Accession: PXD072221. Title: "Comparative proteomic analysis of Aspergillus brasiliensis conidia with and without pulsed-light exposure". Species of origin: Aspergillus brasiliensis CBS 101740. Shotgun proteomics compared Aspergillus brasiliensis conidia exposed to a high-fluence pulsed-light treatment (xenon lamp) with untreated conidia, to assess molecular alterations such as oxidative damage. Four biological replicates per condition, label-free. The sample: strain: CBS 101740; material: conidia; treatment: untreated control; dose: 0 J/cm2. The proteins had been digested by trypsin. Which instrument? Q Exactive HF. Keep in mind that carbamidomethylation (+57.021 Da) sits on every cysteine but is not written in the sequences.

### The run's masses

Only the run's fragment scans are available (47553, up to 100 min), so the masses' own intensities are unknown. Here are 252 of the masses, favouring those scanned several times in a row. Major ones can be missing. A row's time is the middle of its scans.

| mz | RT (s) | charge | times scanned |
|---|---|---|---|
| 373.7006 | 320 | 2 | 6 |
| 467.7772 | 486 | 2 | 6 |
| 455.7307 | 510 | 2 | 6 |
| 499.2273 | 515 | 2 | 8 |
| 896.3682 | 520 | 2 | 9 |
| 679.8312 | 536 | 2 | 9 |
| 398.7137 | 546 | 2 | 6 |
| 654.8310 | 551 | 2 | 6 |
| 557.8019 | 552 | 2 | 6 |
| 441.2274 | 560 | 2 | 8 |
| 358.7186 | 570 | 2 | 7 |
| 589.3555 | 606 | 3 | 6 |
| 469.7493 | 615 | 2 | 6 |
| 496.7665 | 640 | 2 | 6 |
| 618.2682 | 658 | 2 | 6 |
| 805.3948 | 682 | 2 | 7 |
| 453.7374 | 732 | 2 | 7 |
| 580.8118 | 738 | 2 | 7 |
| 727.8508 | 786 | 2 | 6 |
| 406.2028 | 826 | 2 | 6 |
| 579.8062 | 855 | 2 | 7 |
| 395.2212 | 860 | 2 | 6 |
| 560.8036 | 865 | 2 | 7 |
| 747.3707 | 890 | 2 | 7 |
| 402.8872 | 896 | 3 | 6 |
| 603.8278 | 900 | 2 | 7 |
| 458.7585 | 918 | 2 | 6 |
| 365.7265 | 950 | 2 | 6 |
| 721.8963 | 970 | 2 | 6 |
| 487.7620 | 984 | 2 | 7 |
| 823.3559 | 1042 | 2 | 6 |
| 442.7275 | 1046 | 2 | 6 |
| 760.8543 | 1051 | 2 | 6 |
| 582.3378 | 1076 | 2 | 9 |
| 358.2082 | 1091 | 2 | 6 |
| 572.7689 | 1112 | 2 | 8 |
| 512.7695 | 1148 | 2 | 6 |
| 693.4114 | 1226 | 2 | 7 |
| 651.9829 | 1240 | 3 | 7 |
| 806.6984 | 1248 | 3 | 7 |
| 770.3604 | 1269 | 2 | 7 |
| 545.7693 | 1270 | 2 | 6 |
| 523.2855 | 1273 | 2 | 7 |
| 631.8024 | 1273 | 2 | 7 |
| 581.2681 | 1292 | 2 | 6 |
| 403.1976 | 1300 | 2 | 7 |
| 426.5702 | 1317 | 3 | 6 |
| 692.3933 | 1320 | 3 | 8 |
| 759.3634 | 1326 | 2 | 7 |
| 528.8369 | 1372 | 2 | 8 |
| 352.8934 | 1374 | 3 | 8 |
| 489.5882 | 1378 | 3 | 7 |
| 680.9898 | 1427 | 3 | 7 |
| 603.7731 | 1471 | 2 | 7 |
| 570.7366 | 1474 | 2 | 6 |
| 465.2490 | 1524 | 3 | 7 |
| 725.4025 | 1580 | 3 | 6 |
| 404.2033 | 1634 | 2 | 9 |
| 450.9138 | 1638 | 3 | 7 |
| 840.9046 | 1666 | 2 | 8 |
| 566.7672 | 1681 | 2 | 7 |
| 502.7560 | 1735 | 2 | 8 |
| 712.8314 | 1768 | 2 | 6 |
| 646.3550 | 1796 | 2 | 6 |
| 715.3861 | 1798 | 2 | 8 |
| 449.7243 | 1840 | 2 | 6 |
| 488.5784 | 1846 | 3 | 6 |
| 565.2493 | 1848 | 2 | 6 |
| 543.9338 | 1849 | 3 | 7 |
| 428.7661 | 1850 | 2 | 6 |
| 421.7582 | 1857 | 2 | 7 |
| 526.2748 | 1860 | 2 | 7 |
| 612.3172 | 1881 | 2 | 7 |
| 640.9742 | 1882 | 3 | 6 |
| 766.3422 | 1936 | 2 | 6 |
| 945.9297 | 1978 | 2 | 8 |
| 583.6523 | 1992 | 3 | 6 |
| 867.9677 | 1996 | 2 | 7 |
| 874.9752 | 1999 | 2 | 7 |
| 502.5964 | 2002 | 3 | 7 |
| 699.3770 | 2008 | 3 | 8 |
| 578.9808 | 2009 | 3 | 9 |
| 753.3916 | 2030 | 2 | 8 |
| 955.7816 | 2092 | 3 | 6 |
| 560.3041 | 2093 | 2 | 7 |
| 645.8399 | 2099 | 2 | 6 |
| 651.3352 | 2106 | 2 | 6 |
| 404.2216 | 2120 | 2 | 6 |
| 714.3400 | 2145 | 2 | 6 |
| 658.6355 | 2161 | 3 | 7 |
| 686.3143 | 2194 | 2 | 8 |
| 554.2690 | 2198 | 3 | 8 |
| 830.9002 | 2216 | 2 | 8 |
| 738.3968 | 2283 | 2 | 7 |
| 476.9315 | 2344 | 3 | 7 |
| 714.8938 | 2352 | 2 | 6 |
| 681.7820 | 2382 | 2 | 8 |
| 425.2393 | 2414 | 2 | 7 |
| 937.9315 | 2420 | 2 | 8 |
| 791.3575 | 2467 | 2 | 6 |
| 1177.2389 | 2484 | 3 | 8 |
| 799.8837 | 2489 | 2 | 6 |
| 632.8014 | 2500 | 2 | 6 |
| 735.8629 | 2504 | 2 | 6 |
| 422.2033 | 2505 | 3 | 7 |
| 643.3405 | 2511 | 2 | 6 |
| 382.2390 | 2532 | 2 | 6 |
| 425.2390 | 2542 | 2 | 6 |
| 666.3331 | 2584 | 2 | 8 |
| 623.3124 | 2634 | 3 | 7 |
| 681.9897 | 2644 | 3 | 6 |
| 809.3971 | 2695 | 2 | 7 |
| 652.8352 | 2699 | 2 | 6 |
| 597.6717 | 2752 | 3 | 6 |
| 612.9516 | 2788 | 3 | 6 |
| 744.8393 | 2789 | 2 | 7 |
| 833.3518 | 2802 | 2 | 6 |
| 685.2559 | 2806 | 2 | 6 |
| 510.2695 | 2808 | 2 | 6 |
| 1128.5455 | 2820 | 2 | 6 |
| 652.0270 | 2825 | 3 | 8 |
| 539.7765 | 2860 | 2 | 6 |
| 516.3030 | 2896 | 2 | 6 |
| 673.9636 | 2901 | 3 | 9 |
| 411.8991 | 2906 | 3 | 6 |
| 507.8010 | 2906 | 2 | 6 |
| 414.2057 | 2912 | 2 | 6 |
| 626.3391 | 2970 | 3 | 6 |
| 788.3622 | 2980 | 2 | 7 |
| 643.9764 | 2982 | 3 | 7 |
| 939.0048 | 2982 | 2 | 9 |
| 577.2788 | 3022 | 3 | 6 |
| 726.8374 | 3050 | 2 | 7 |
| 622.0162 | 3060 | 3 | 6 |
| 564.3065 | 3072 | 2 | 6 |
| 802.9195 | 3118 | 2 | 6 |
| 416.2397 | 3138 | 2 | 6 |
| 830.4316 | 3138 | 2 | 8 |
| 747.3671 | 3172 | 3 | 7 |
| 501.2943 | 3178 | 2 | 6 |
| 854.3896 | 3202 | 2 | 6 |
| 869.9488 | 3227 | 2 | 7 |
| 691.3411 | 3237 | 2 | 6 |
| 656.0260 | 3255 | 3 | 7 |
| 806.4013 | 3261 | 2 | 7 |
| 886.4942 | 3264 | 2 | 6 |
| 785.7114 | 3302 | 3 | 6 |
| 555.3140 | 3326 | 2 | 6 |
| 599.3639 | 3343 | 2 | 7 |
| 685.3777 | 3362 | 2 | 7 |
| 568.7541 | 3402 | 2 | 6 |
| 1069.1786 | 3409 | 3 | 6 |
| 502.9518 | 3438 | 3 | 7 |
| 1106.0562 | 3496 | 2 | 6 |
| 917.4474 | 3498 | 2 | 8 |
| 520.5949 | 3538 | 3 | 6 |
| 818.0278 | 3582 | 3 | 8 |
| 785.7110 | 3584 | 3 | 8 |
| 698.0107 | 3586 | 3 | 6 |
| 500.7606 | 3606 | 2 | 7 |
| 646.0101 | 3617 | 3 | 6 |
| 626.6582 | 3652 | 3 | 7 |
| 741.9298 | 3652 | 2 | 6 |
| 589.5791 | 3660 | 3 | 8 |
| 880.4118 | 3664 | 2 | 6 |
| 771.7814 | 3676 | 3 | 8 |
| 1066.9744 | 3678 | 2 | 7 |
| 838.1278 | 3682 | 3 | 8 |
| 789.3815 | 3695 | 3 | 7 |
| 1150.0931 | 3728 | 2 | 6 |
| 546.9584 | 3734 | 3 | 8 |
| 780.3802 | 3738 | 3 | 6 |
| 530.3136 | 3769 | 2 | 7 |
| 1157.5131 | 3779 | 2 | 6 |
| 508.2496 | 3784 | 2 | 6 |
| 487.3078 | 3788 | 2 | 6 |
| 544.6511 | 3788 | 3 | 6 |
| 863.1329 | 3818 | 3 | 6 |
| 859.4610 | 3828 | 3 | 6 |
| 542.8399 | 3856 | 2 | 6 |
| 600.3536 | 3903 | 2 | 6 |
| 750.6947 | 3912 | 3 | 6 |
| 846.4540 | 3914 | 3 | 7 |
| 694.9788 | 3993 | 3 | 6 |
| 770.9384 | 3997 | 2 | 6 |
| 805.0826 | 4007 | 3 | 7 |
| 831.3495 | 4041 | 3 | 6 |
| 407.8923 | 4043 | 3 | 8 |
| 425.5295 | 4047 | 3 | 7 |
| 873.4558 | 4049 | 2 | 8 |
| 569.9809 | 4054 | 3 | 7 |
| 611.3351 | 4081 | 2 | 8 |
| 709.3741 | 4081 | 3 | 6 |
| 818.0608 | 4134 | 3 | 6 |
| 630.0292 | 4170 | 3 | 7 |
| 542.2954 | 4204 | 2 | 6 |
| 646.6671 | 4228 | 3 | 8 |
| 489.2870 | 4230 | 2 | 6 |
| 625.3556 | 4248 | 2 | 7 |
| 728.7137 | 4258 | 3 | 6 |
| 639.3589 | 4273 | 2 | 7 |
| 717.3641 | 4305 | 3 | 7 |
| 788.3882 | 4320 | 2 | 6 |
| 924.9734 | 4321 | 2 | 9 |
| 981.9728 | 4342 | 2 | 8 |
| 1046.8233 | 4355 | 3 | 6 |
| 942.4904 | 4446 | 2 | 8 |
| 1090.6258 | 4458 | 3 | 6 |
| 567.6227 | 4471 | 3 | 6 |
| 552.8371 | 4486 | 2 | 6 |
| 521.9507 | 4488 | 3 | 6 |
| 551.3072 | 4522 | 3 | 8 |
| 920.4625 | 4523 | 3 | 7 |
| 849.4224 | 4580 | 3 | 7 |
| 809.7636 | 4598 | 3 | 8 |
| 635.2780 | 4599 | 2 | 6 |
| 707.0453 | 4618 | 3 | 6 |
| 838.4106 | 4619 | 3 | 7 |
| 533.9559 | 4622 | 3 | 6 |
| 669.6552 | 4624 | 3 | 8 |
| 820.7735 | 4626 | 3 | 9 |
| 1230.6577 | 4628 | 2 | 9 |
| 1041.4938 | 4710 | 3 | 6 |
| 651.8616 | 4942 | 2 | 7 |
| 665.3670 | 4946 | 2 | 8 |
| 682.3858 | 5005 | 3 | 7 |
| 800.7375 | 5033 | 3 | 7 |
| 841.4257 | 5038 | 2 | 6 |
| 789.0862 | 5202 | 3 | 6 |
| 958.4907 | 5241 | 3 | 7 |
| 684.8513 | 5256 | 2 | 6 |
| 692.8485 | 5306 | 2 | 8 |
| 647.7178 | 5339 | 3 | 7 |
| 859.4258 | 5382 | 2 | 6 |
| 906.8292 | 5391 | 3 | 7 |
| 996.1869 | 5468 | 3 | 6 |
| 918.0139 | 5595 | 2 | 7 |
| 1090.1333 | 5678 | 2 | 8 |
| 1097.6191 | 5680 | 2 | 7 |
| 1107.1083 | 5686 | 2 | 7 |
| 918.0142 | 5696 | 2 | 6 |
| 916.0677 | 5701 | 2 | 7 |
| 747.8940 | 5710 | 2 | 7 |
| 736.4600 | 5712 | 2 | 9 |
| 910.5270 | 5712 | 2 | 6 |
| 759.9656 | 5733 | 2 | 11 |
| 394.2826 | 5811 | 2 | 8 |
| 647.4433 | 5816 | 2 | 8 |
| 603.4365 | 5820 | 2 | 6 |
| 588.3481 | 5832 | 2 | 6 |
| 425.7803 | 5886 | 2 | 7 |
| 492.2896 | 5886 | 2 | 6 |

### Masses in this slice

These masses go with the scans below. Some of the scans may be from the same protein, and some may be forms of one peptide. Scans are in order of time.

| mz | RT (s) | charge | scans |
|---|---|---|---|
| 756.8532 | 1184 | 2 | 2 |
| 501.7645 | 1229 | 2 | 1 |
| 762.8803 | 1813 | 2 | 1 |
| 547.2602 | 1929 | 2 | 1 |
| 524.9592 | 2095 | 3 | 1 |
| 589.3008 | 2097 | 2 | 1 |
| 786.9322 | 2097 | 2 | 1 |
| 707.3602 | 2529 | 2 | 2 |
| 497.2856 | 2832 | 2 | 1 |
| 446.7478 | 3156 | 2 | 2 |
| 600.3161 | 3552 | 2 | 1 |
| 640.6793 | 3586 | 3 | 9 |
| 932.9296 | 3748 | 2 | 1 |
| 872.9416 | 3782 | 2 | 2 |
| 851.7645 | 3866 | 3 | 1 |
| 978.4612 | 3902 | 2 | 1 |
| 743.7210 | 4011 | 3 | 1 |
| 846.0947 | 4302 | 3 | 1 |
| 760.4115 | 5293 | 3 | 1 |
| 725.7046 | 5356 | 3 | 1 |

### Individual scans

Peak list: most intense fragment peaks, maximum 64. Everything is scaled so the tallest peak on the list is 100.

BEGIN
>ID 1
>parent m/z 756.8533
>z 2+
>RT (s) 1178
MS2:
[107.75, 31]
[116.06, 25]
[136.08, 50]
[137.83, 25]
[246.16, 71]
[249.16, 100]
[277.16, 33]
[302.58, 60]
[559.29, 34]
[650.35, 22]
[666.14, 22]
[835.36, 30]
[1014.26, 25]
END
Annotated peaks:
249.16: a2
246.16: y2
136.08: imm(Y)
559.29: y5
277.16: b2
835.36: y7
Candidates:
1) YIATTQM[Oxidation]EPTDAR, 90%

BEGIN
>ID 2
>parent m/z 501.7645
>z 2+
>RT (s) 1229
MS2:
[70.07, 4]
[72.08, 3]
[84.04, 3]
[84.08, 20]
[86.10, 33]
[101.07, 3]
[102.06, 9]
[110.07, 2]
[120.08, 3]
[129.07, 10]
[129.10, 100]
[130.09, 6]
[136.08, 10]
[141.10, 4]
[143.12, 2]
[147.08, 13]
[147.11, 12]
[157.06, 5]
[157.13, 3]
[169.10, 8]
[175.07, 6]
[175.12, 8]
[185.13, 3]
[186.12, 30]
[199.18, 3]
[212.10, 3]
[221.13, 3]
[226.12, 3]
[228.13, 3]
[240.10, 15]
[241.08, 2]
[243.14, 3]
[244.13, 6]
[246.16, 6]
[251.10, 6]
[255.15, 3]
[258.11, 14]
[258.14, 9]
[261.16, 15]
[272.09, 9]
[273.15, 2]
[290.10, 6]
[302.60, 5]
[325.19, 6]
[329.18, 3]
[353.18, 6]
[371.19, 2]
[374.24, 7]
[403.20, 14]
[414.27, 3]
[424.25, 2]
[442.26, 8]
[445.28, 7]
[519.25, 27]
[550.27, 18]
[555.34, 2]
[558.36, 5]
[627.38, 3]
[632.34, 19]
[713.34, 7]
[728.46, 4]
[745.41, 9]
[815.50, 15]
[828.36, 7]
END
Annotated peaks:
86.10: imm(L/I)
519.25: y5
632.34: y6
240.10: b2-H2O
258.11: b2
745.41: y7
258.14: LGS internal
102.06: a1
175.12: y1
246.16: y2
353.18: b3-H2O
84.04: imm(E-H2O)
101.07: imm(Q)
371.19: b3
241.08: b2-NH3
Candidates:
1) EQILGSEAR, 99%
Further peaks fit a co-eluting peptide: GKSGLLALNK, charge 2, m/z 500.81; its peaks: y1 147.11, b2 186.12, y2 261.16, b3 273.15, y3 374.24, y4 445.28, y5 558.36, b7 627.38, y7 728.46, y8 815.50

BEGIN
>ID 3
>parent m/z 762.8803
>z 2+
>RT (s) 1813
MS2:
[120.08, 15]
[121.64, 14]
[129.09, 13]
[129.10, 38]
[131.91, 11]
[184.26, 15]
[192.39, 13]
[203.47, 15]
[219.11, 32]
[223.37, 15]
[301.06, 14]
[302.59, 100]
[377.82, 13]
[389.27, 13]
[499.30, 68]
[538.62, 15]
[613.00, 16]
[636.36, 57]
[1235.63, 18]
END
Annotated peaks:
499.30: y4
636.36: y5
219.11: b2
1235.63: y11
120.08: imm(F)
Candidates:
1) FAAGDENAIHPNIR, 90%

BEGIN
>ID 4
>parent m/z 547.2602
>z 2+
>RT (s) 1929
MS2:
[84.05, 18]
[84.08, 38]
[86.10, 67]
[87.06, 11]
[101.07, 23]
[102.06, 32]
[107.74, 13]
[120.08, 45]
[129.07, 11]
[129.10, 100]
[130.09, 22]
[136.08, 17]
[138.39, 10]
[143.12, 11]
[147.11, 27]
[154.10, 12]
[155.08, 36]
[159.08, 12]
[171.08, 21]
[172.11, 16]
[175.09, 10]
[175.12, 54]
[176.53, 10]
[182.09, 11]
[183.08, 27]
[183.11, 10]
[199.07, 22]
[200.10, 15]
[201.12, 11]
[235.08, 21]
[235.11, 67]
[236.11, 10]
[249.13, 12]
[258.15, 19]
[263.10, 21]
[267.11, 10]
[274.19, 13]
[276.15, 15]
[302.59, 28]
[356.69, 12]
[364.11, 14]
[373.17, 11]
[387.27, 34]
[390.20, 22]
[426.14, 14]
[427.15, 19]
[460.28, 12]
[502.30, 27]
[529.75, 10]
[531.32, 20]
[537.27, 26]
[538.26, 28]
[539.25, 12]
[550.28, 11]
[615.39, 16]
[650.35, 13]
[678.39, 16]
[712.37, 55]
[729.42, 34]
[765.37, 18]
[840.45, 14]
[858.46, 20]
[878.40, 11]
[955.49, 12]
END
Annotated peaks:
129.10: y1-H2O
86.10: imm(L/I)
120.08: imm(F)
84.08: imm(K-NH3)
102.06: imm(E)
538.26: precursor-H2O++
183.08: b2-NH3
147.11: y1
537.27: y4
101.07: a1
390.20: y3
130.09: y1-NH3
258.15: y2-H2O
427.15: b4-NH3
84.05: imm(E-H2O)
765.37: y6
172.11: a2
200.10: b2
276.15: y2
650.35: y5
182.09: b2-H2O
87.06: imm(N)
373.17: y3-NH3
Candidates:
1) QAEDLFNEK, 99%
Further peaks fit a co-eluting peptide: M[Oxidation]SENLDIVR, charge 2, m/z 546.77; its peaks: y1 175.12, b2 235.08, y2 274.19, b3 364.11, y3 387.27, y4 502.30, y6 729.42, y7 858.46

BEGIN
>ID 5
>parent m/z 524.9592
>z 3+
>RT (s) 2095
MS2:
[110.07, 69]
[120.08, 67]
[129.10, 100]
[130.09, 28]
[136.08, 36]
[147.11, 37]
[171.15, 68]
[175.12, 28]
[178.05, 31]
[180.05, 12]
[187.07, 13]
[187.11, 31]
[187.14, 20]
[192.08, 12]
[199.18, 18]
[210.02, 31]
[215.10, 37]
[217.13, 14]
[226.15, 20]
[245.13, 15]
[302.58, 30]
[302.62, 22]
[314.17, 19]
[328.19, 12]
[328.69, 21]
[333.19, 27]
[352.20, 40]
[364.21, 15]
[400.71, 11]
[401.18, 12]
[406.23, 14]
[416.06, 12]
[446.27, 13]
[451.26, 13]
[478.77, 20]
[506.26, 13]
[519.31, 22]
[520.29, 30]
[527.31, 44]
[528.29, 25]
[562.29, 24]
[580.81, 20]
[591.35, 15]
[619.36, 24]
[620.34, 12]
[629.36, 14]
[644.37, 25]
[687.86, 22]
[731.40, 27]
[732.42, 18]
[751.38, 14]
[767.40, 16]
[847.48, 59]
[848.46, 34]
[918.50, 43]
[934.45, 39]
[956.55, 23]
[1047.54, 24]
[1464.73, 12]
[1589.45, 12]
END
Annotated peaks:
171.15: a2
934.45: y9
175.12: y1
562.29: y6
1047.54: y10
687.86: y13++
580.81: y11++
314.17: b3
Candidates:
1) VVDVLLDEKTSGAAR, 99%
Further peaks fit a co-eluting peptide: RLYSVLDAHLATSK, charge 3, m/z 525.29; its peaks: y1 147.11, y4 406.23, b4 520.29, b5 619.36, b8 918.50

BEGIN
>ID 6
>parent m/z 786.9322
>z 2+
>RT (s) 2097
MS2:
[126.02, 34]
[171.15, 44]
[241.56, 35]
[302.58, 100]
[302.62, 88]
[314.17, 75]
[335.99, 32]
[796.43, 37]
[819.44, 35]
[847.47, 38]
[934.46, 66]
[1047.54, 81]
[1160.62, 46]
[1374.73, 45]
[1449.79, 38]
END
The same neutral mass as scan 5, at another charge and at about the same time. Recurring here: that scan's b3, y9 and y10.
Annotated peaks:
1047.54: y10
314.17: b3
934.46: y9
1160.62: y11
1374.73: y13
171.15: a2
819.44: y8
Candidates:
1) VVDVLLDEKTSGAAR, 90%

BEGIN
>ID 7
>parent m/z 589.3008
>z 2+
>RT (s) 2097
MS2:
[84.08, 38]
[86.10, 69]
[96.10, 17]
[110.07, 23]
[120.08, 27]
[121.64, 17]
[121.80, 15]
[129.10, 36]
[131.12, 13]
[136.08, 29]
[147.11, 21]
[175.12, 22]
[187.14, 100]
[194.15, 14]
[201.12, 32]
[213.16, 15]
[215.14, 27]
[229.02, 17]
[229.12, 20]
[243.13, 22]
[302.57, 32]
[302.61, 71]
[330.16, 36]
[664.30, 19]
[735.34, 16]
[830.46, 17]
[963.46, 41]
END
Annotated peaks:
187.14: a2
86.10: imm(L/I)
963.46: y9
84.08: imm(K-NH3)
330.16: b3
129.10: y1-H2O
201.12: LD-CO internal
215.14: b2
147.11: y1
229.12: LD internal
664.30: y6
735.34: y7
Candidates:
1) TLDLASSDEVK, 99%

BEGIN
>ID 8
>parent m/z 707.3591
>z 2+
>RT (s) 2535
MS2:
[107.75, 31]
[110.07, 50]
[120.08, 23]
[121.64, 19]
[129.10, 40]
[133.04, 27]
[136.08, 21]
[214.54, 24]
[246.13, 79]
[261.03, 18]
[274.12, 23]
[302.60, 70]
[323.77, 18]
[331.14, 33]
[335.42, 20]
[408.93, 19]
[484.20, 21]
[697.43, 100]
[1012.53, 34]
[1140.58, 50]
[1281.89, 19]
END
Annotated peaks:
697.43: y6
246.13: a2
1140.58: y11
1012.53: y9
331.14: b3
133.04: a1
274.12: b2
Candidates:
1) CLGAAEDPALIQR, 90%

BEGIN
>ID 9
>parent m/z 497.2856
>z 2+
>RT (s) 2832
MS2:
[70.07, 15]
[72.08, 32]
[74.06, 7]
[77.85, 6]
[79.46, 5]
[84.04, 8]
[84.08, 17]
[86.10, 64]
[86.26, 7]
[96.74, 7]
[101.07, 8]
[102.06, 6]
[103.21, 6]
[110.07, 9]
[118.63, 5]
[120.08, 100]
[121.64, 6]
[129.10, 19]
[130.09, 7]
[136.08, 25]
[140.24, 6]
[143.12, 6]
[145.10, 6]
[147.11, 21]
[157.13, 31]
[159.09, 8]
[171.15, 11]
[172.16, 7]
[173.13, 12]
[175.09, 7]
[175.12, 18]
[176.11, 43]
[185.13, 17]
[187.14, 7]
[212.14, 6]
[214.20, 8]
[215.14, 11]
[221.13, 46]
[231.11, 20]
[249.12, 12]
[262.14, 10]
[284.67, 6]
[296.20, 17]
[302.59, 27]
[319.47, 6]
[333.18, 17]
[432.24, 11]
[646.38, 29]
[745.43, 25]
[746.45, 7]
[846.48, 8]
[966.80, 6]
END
Annotated peaks:
120.08: imm(F)
86.10: imm(L/I)
221.13: a2
72.08: imm(V)
646.38: y6
745.43: y7
147.11: y1
231.11: b2-H2O
129.10: y1-H2O
333.18: y3
84.08: imm(K-NH3)
249.12: b2
432.24: y4
215.14: TL internal
262.14: y2
846.48: y8
130.09: y1-NH3
187.14: TL-CO internal
74.06: imm(T)
Candidates:
1) FTVTLVADK, 99%

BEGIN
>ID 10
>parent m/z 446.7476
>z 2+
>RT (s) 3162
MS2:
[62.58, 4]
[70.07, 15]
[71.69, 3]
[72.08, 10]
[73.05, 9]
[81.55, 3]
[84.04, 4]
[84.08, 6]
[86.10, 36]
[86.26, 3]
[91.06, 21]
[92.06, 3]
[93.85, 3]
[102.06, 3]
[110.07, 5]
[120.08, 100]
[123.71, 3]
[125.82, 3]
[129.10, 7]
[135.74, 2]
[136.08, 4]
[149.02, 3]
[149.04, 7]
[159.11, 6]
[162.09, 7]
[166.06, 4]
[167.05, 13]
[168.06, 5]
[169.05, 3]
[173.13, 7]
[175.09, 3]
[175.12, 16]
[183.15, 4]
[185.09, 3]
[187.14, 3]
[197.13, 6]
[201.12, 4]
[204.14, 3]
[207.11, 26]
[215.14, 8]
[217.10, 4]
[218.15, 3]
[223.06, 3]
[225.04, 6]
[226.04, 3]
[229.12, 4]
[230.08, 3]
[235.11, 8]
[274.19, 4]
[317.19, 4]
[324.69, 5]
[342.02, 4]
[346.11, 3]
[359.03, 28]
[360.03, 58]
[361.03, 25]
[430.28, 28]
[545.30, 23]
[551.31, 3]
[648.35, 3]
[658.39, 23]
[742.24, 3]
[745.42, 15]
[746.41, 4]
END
Annotated peaks:
120.08: imm(F)
86.10: imm(L/I)
430.28: y4
207.11: a2
658.39: y6
545.30: y5
175.12: y1
745.42: y7
235.11: b2
173.13: SL-CO internal
317.19: y3
229.12: LD internal
201.12: SL internal
217.10: b2-H2O
Candidates:
1) FSLDLAAR, 99%

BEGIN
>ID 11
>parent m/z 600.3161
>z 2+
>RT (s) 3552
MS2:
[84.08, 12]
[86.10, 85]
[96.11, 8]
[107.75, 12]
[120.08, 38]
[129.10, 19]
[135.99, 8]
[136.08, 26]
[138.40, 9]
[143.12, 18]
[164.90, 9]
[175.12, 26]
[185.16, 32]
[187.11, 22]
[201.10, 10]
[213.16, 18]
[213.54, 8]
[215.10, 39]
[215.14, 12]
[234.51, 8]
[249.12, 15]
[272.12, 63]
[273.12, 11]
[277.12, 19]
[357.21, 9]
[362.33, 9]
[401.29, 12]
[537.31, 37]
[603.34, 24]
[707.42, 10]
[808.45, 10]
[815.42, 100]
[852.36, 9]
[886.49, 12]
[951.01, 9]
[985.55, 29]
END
Annotated peaks:
815.42: y7
86.10: imm(L/I)
272.12: b3
215.10: b2
175.12: y1
603.34: y5
187.11: a2
401.29: y3
Candidates:
1) DVGIPDSDIIR, 99%

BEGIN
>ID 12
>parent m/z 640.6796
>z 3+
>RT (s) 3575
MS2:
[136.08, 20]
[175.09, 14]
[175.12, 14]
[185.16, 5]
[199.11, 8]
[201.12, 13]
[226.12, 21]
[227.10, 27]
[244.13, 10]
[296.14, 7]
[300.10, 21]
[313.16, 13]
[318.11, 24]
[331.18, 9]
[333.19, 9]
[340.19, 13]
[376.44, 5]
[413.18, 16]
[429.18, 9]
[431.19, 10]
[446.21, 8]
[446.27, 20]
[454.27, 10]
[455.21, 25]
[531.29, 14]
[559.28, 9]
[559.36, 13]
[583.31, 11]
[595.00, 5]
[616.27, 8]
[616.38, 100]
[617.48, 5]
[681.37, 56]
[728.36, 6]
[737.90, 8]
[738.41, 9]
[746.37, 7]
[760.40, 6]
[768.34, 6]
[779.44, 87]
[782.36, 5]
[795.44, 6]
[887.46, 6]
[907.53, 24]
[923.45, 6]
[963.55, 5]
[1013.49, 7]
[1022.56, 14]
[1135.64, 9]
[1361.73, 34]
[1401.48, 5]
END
Annotated peaks: none made
Candidates: unknown

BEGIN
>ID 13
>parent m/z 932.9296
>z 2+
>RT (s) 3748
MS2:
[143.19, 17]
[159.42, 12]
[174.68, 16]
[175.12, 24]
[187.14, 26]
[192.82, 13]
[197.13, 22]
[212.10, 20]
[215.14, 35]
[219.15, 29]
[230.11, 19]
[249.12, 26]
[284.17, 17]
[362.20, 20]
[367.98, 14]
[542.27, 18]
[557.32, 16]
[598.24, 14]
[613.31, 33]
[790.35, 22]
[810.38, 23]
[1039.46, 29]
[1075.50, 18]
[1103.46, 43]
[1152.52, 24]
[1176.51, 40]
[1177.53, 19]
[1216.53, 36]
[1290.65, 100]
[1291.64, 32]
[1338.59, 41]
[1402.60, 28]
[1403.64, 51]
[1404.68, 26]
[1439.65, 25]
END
Annotated peaks:
1103.46: y9
1216.53: y10
215.14: b2
613.31: y5
1039.46: y9-CH4SO
1402.60: y12
187.14: a2
1439.65: y13-CH4SO
175.12: y1
197.13: b2-H2O
362.20: b3
542.27: y4
Candidates:
1) LTFTGELNDNM[Oxidation]AGFYR, 99%

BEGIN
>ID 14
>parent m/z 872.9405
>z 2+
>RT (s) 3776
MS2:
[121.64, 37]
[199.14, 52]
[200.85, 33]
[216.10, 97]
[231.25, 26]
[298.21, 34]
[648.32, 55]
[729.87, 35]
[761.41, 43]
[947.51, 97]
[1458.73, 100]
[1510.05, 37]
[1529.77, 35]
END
Annotated peaks:
1458.73: y14
947.51: y9
216.10: b2
648.32: y6
761.41: y7
729.87: y14++
1529.77: y15
Candidates:
1) SQAPADDLSVLSSEVAR, 90%

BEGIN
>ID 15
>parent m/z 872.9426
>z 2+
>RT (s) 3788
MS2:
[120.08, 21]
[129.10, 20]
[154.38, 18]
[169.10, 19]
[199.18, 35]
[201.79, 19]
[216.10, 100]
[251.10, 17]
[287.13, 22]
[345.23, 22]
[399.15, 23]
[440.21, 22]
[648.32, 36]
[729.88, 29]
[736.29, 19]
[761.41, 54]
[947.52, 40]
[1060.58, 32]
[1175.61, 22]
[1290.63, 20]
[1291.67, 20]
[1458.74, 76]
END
Same precursor as scan 14 and at about the same time. The peaks in common include scan 14's b2, y6, y7, y9, y14 and y14++.
Annotated peaks:
216.10: b2
1458.74: y14
761.41: y7
947.52: y9
648.32: y6
1060.58: y10
729.88: y14++
399.15: PADD internal
287.13: b3
1175.61: y11
345.23: y3
1290.63: y12
169.10: AP internal
Candidates:
1) SQAPADDLSVLSSEVAR, 99%

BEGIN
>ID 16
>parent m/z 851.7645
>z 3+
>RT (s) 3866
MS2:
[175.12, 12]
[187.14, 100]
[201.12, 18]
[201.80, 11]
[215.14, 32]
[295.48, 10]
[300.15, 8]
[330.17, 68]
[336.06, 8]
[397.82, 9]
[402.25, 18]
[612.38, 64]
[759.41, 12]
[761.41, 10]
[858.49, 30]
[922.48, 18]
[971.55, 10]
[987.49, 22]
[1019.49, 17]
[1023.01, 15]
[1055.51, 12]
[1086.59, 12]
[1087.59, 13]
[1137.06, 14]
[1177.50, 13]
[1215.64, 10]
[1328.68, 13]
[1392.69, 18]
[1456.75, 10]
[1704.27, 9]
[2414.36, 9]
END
Annotated peaks:
187.14: a2
330.17: b3
612.38: y6
215.14: b2
858.49: y8-CH4SO
987.49: y18-CH4SO++
922.48: y8
402.25: y4
1392.69: y12
1019.49: y18++
1087.59: y10-CH4SO 13C
1086.59: y10-CH4SO
175.12: y1
Candidates:
1) TLDLASSDEVKNQDIYM[Oxidation]PLGGLR as its M+2 isotope, 90%

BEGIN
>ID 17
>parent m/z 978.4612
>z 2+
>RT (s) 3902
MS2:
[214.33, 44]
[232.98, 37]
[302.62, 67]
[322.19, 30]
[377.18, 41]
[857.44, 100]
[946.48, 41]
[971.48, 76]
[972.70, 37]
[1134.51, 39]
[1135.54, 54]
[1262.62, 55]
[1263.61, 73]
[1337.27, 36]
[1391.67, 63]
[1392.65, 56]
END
Annotated peaks:
857.44: y8
971.48: y9
1391.67: y12
1262.62: y11
377.18: b4
Candidates:
1) TGFAWEQYNPETGIGQR as its M+2 isotope, 85%

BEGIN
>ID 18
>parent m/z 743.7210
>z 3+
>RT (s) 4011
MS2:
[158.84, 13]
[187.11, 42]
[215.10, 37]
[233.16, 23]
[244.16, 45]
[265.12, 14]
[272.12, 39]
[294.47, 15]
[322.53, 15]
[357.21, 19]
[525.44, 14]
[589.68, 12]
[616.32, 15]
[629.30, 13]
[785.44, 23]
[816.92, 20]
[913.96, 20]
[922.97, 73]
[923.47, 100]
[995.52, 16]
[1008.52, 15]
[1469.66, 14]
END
Annotated peaks:
923.47: y15++ 13C
922.97: y15++
187.11: a2
272.12: b3
215.10: b2
913.96: y15-H2O++
816.92: y13++
616.32: y5-H2O
Candidates:
1) DVGIPDSDIIRWDIEETKK, 60%

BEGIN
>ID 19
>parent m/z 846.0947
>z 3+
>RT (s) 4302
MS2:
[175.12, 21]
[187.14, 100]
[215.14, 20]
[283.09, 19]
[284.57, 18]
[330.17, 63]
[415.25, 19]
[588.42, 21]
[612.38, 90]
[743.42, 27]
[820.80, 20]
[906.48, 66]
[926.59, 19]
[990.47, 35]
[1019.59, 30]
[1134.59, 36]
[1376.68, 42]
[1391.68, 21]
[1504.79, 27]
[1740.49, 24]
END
Annotated peaks:
187.14: a2
612.38: y6
906.48: y8
330.17: b3
1376.68: y12
1134.59: y10
1504.79: y13
743.42: y7
175.12: y1
215.14: b2
Candidates:
1) TLDLASSDEVKNQDIYMPLGGLR as its M+1 isotope, 90%

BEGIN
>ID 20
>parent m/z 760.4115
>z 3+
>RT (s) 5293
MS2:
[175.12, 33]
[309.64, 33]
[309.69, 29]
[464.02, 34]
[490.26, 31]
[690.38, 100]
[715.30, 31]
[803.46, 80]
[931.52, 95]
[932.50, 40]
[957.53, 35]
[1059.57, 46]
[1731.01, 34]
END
Annotated peaks:
690.38: y6
931.52: y9
803.46: y7
1059.57: y10
175.12: y1
490.26: y4
Candidates:
1) VWQTYVIDTLQGALSLDSLR as its M+1 isotope, 90%

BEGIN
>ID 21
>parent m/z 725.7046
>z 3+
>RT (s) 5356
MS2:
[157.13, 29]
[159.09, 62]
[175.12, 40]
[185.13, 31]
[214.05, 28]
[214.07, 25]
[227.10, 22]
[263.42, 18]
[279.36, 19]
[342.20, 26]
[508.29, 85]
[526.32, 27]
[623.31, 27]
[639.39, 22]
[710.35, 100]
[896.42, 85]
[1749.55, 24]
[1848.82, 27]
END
Annotated peaks:
710.35: y6
508.29: y4
896.42: y7
159.09: imm(W)
175.12: y1
185.13: b2
157.13: a2
526.32: b5
623.31: y5
227.10: PE internal
Candidates:
1) AILDLIGDPEELWSDYGIR, 90%

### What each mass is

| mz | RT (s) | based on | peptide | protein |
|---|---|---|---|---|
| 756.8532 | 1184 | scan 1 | YIATTQM[Oxidation]EPTDAR | Aminopeptidase (A0A1L9UHS6) |
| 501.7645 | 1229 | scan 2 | EQILGSEAR | Mannosyl-oligosaccharide glucosidase (A0A1L9UC48) |
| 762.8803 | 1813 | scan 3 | FAAGDENAIHPNIR | Aminopeptidase (A0A1L9UHS6) |
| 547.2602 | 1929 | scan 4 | QAEDLFNEK | Saccharopine dehydrogenase [NAD(+), L-lysine-forming] (A0A1L9UWK4) |
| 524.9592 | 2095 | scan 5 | VVDVLLDEKTSGAAR | Aminopeptidase (A0A1L9UHS6) |
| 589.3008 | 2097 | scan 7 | TLDLASSDEVK | Aminopeptidase (A0A1L9UHS6) |
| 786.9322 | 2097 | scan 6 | VVDVLLDEKTSGAAR | Aminopeptidase (A0A1L9UHS6) |
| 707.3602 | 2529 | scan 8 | CLGAAEDPALIQR | Aminopeptidase (A0A1L9UHS6) |
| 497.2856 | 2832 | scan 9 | FTVTLVADK | Aminopeptidase (A0A1L9UHS6) |
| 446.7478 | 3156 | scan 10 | FSLDLAAR | Aminopeptidase (A0A1L9UHS6) |
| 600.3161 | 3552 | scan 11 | DVGIPDSDIIR | Saccharopine dehydrogenase [NAD(+), L-lysine-forming] (A0A1L9UWK4) |
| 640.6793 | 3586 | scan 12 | not assigned | - |
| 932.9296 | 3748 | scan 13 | LTFTGELNDNM[Oxidation]AGFYR | Aminopeptidase (A0A1L9UHS6) |
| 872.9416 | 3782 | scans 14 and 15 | SQAPADDLSVLSSEVAR | Mannosyl-oligosaccharide glucosidase (A0A1L9UC48) |
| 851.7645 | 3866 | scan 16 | TLDLASSDEVKNQDIYM[Oxidation]PLGGLR as its M+2 isotope | Aminopeptidase (A0A1L9UHS6) |
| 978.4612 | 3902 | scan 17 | TGFAWEQYNPETGIGQR as its M+2 isotope | Mannosyl-oligosaccharide glucosidase (A0A1L9UC48) |
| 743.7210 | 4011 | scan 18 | DVGIPDSDIIRWDIEETKK (uncertain) | Saccharopine dehydrogenase [NAD(+), L-lysine-forming] (A0A1L9UWK4), if the peptide is right |
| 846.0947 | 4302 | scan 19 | TLDLASSDEVKNQDIYMPLGGLR as its M+1 isotope | Aminopeptidase (A0A1L9UHS6) |
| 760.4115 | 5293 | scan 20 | VWQTYVIDTLQGALSLDSLR as its M+1 isotope | Aminopeptidase (A0A1L9UHS6) |
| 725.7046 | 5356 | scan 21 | AILDLIGDPEELWSDYGIR | Mannosyl-oligosaccharide glucosidase (A0A1L9UC48) |

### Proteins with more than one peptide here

- Scans 1, 3, 5, 6, 7, 8, 9, 10, 13, 16, 19 and 20: 10 peptides of Aminopeptidase (ASPBRDRAFT_55767, A0A1L9UHS6). These scans cover residues 115-130, 142-154, 169-177, 247-254, 295-309, 362-381, 694-707 and 745-780 of its 881 residues.
- Scans 2, 14, 15, 17 and 21: 4 peptides of Mannosyl-oligosaccharide glucosidase (ASPBRDRAFT_131651, A0A1L9UC48). These scans cover residues 22-38, 457-465, 689-707 and 775-791 of its 822 residues.
- Scans 4 and 11: 2 peptides of Saccharopine dehydrogenase [NAD(+), L-lysine-forming] (ASPBRDRAFT_51745, A0A1L9UWK4). These scans cover residues 215-225 and 359-367 of its 1033 residues. Scan 18 may belong here too.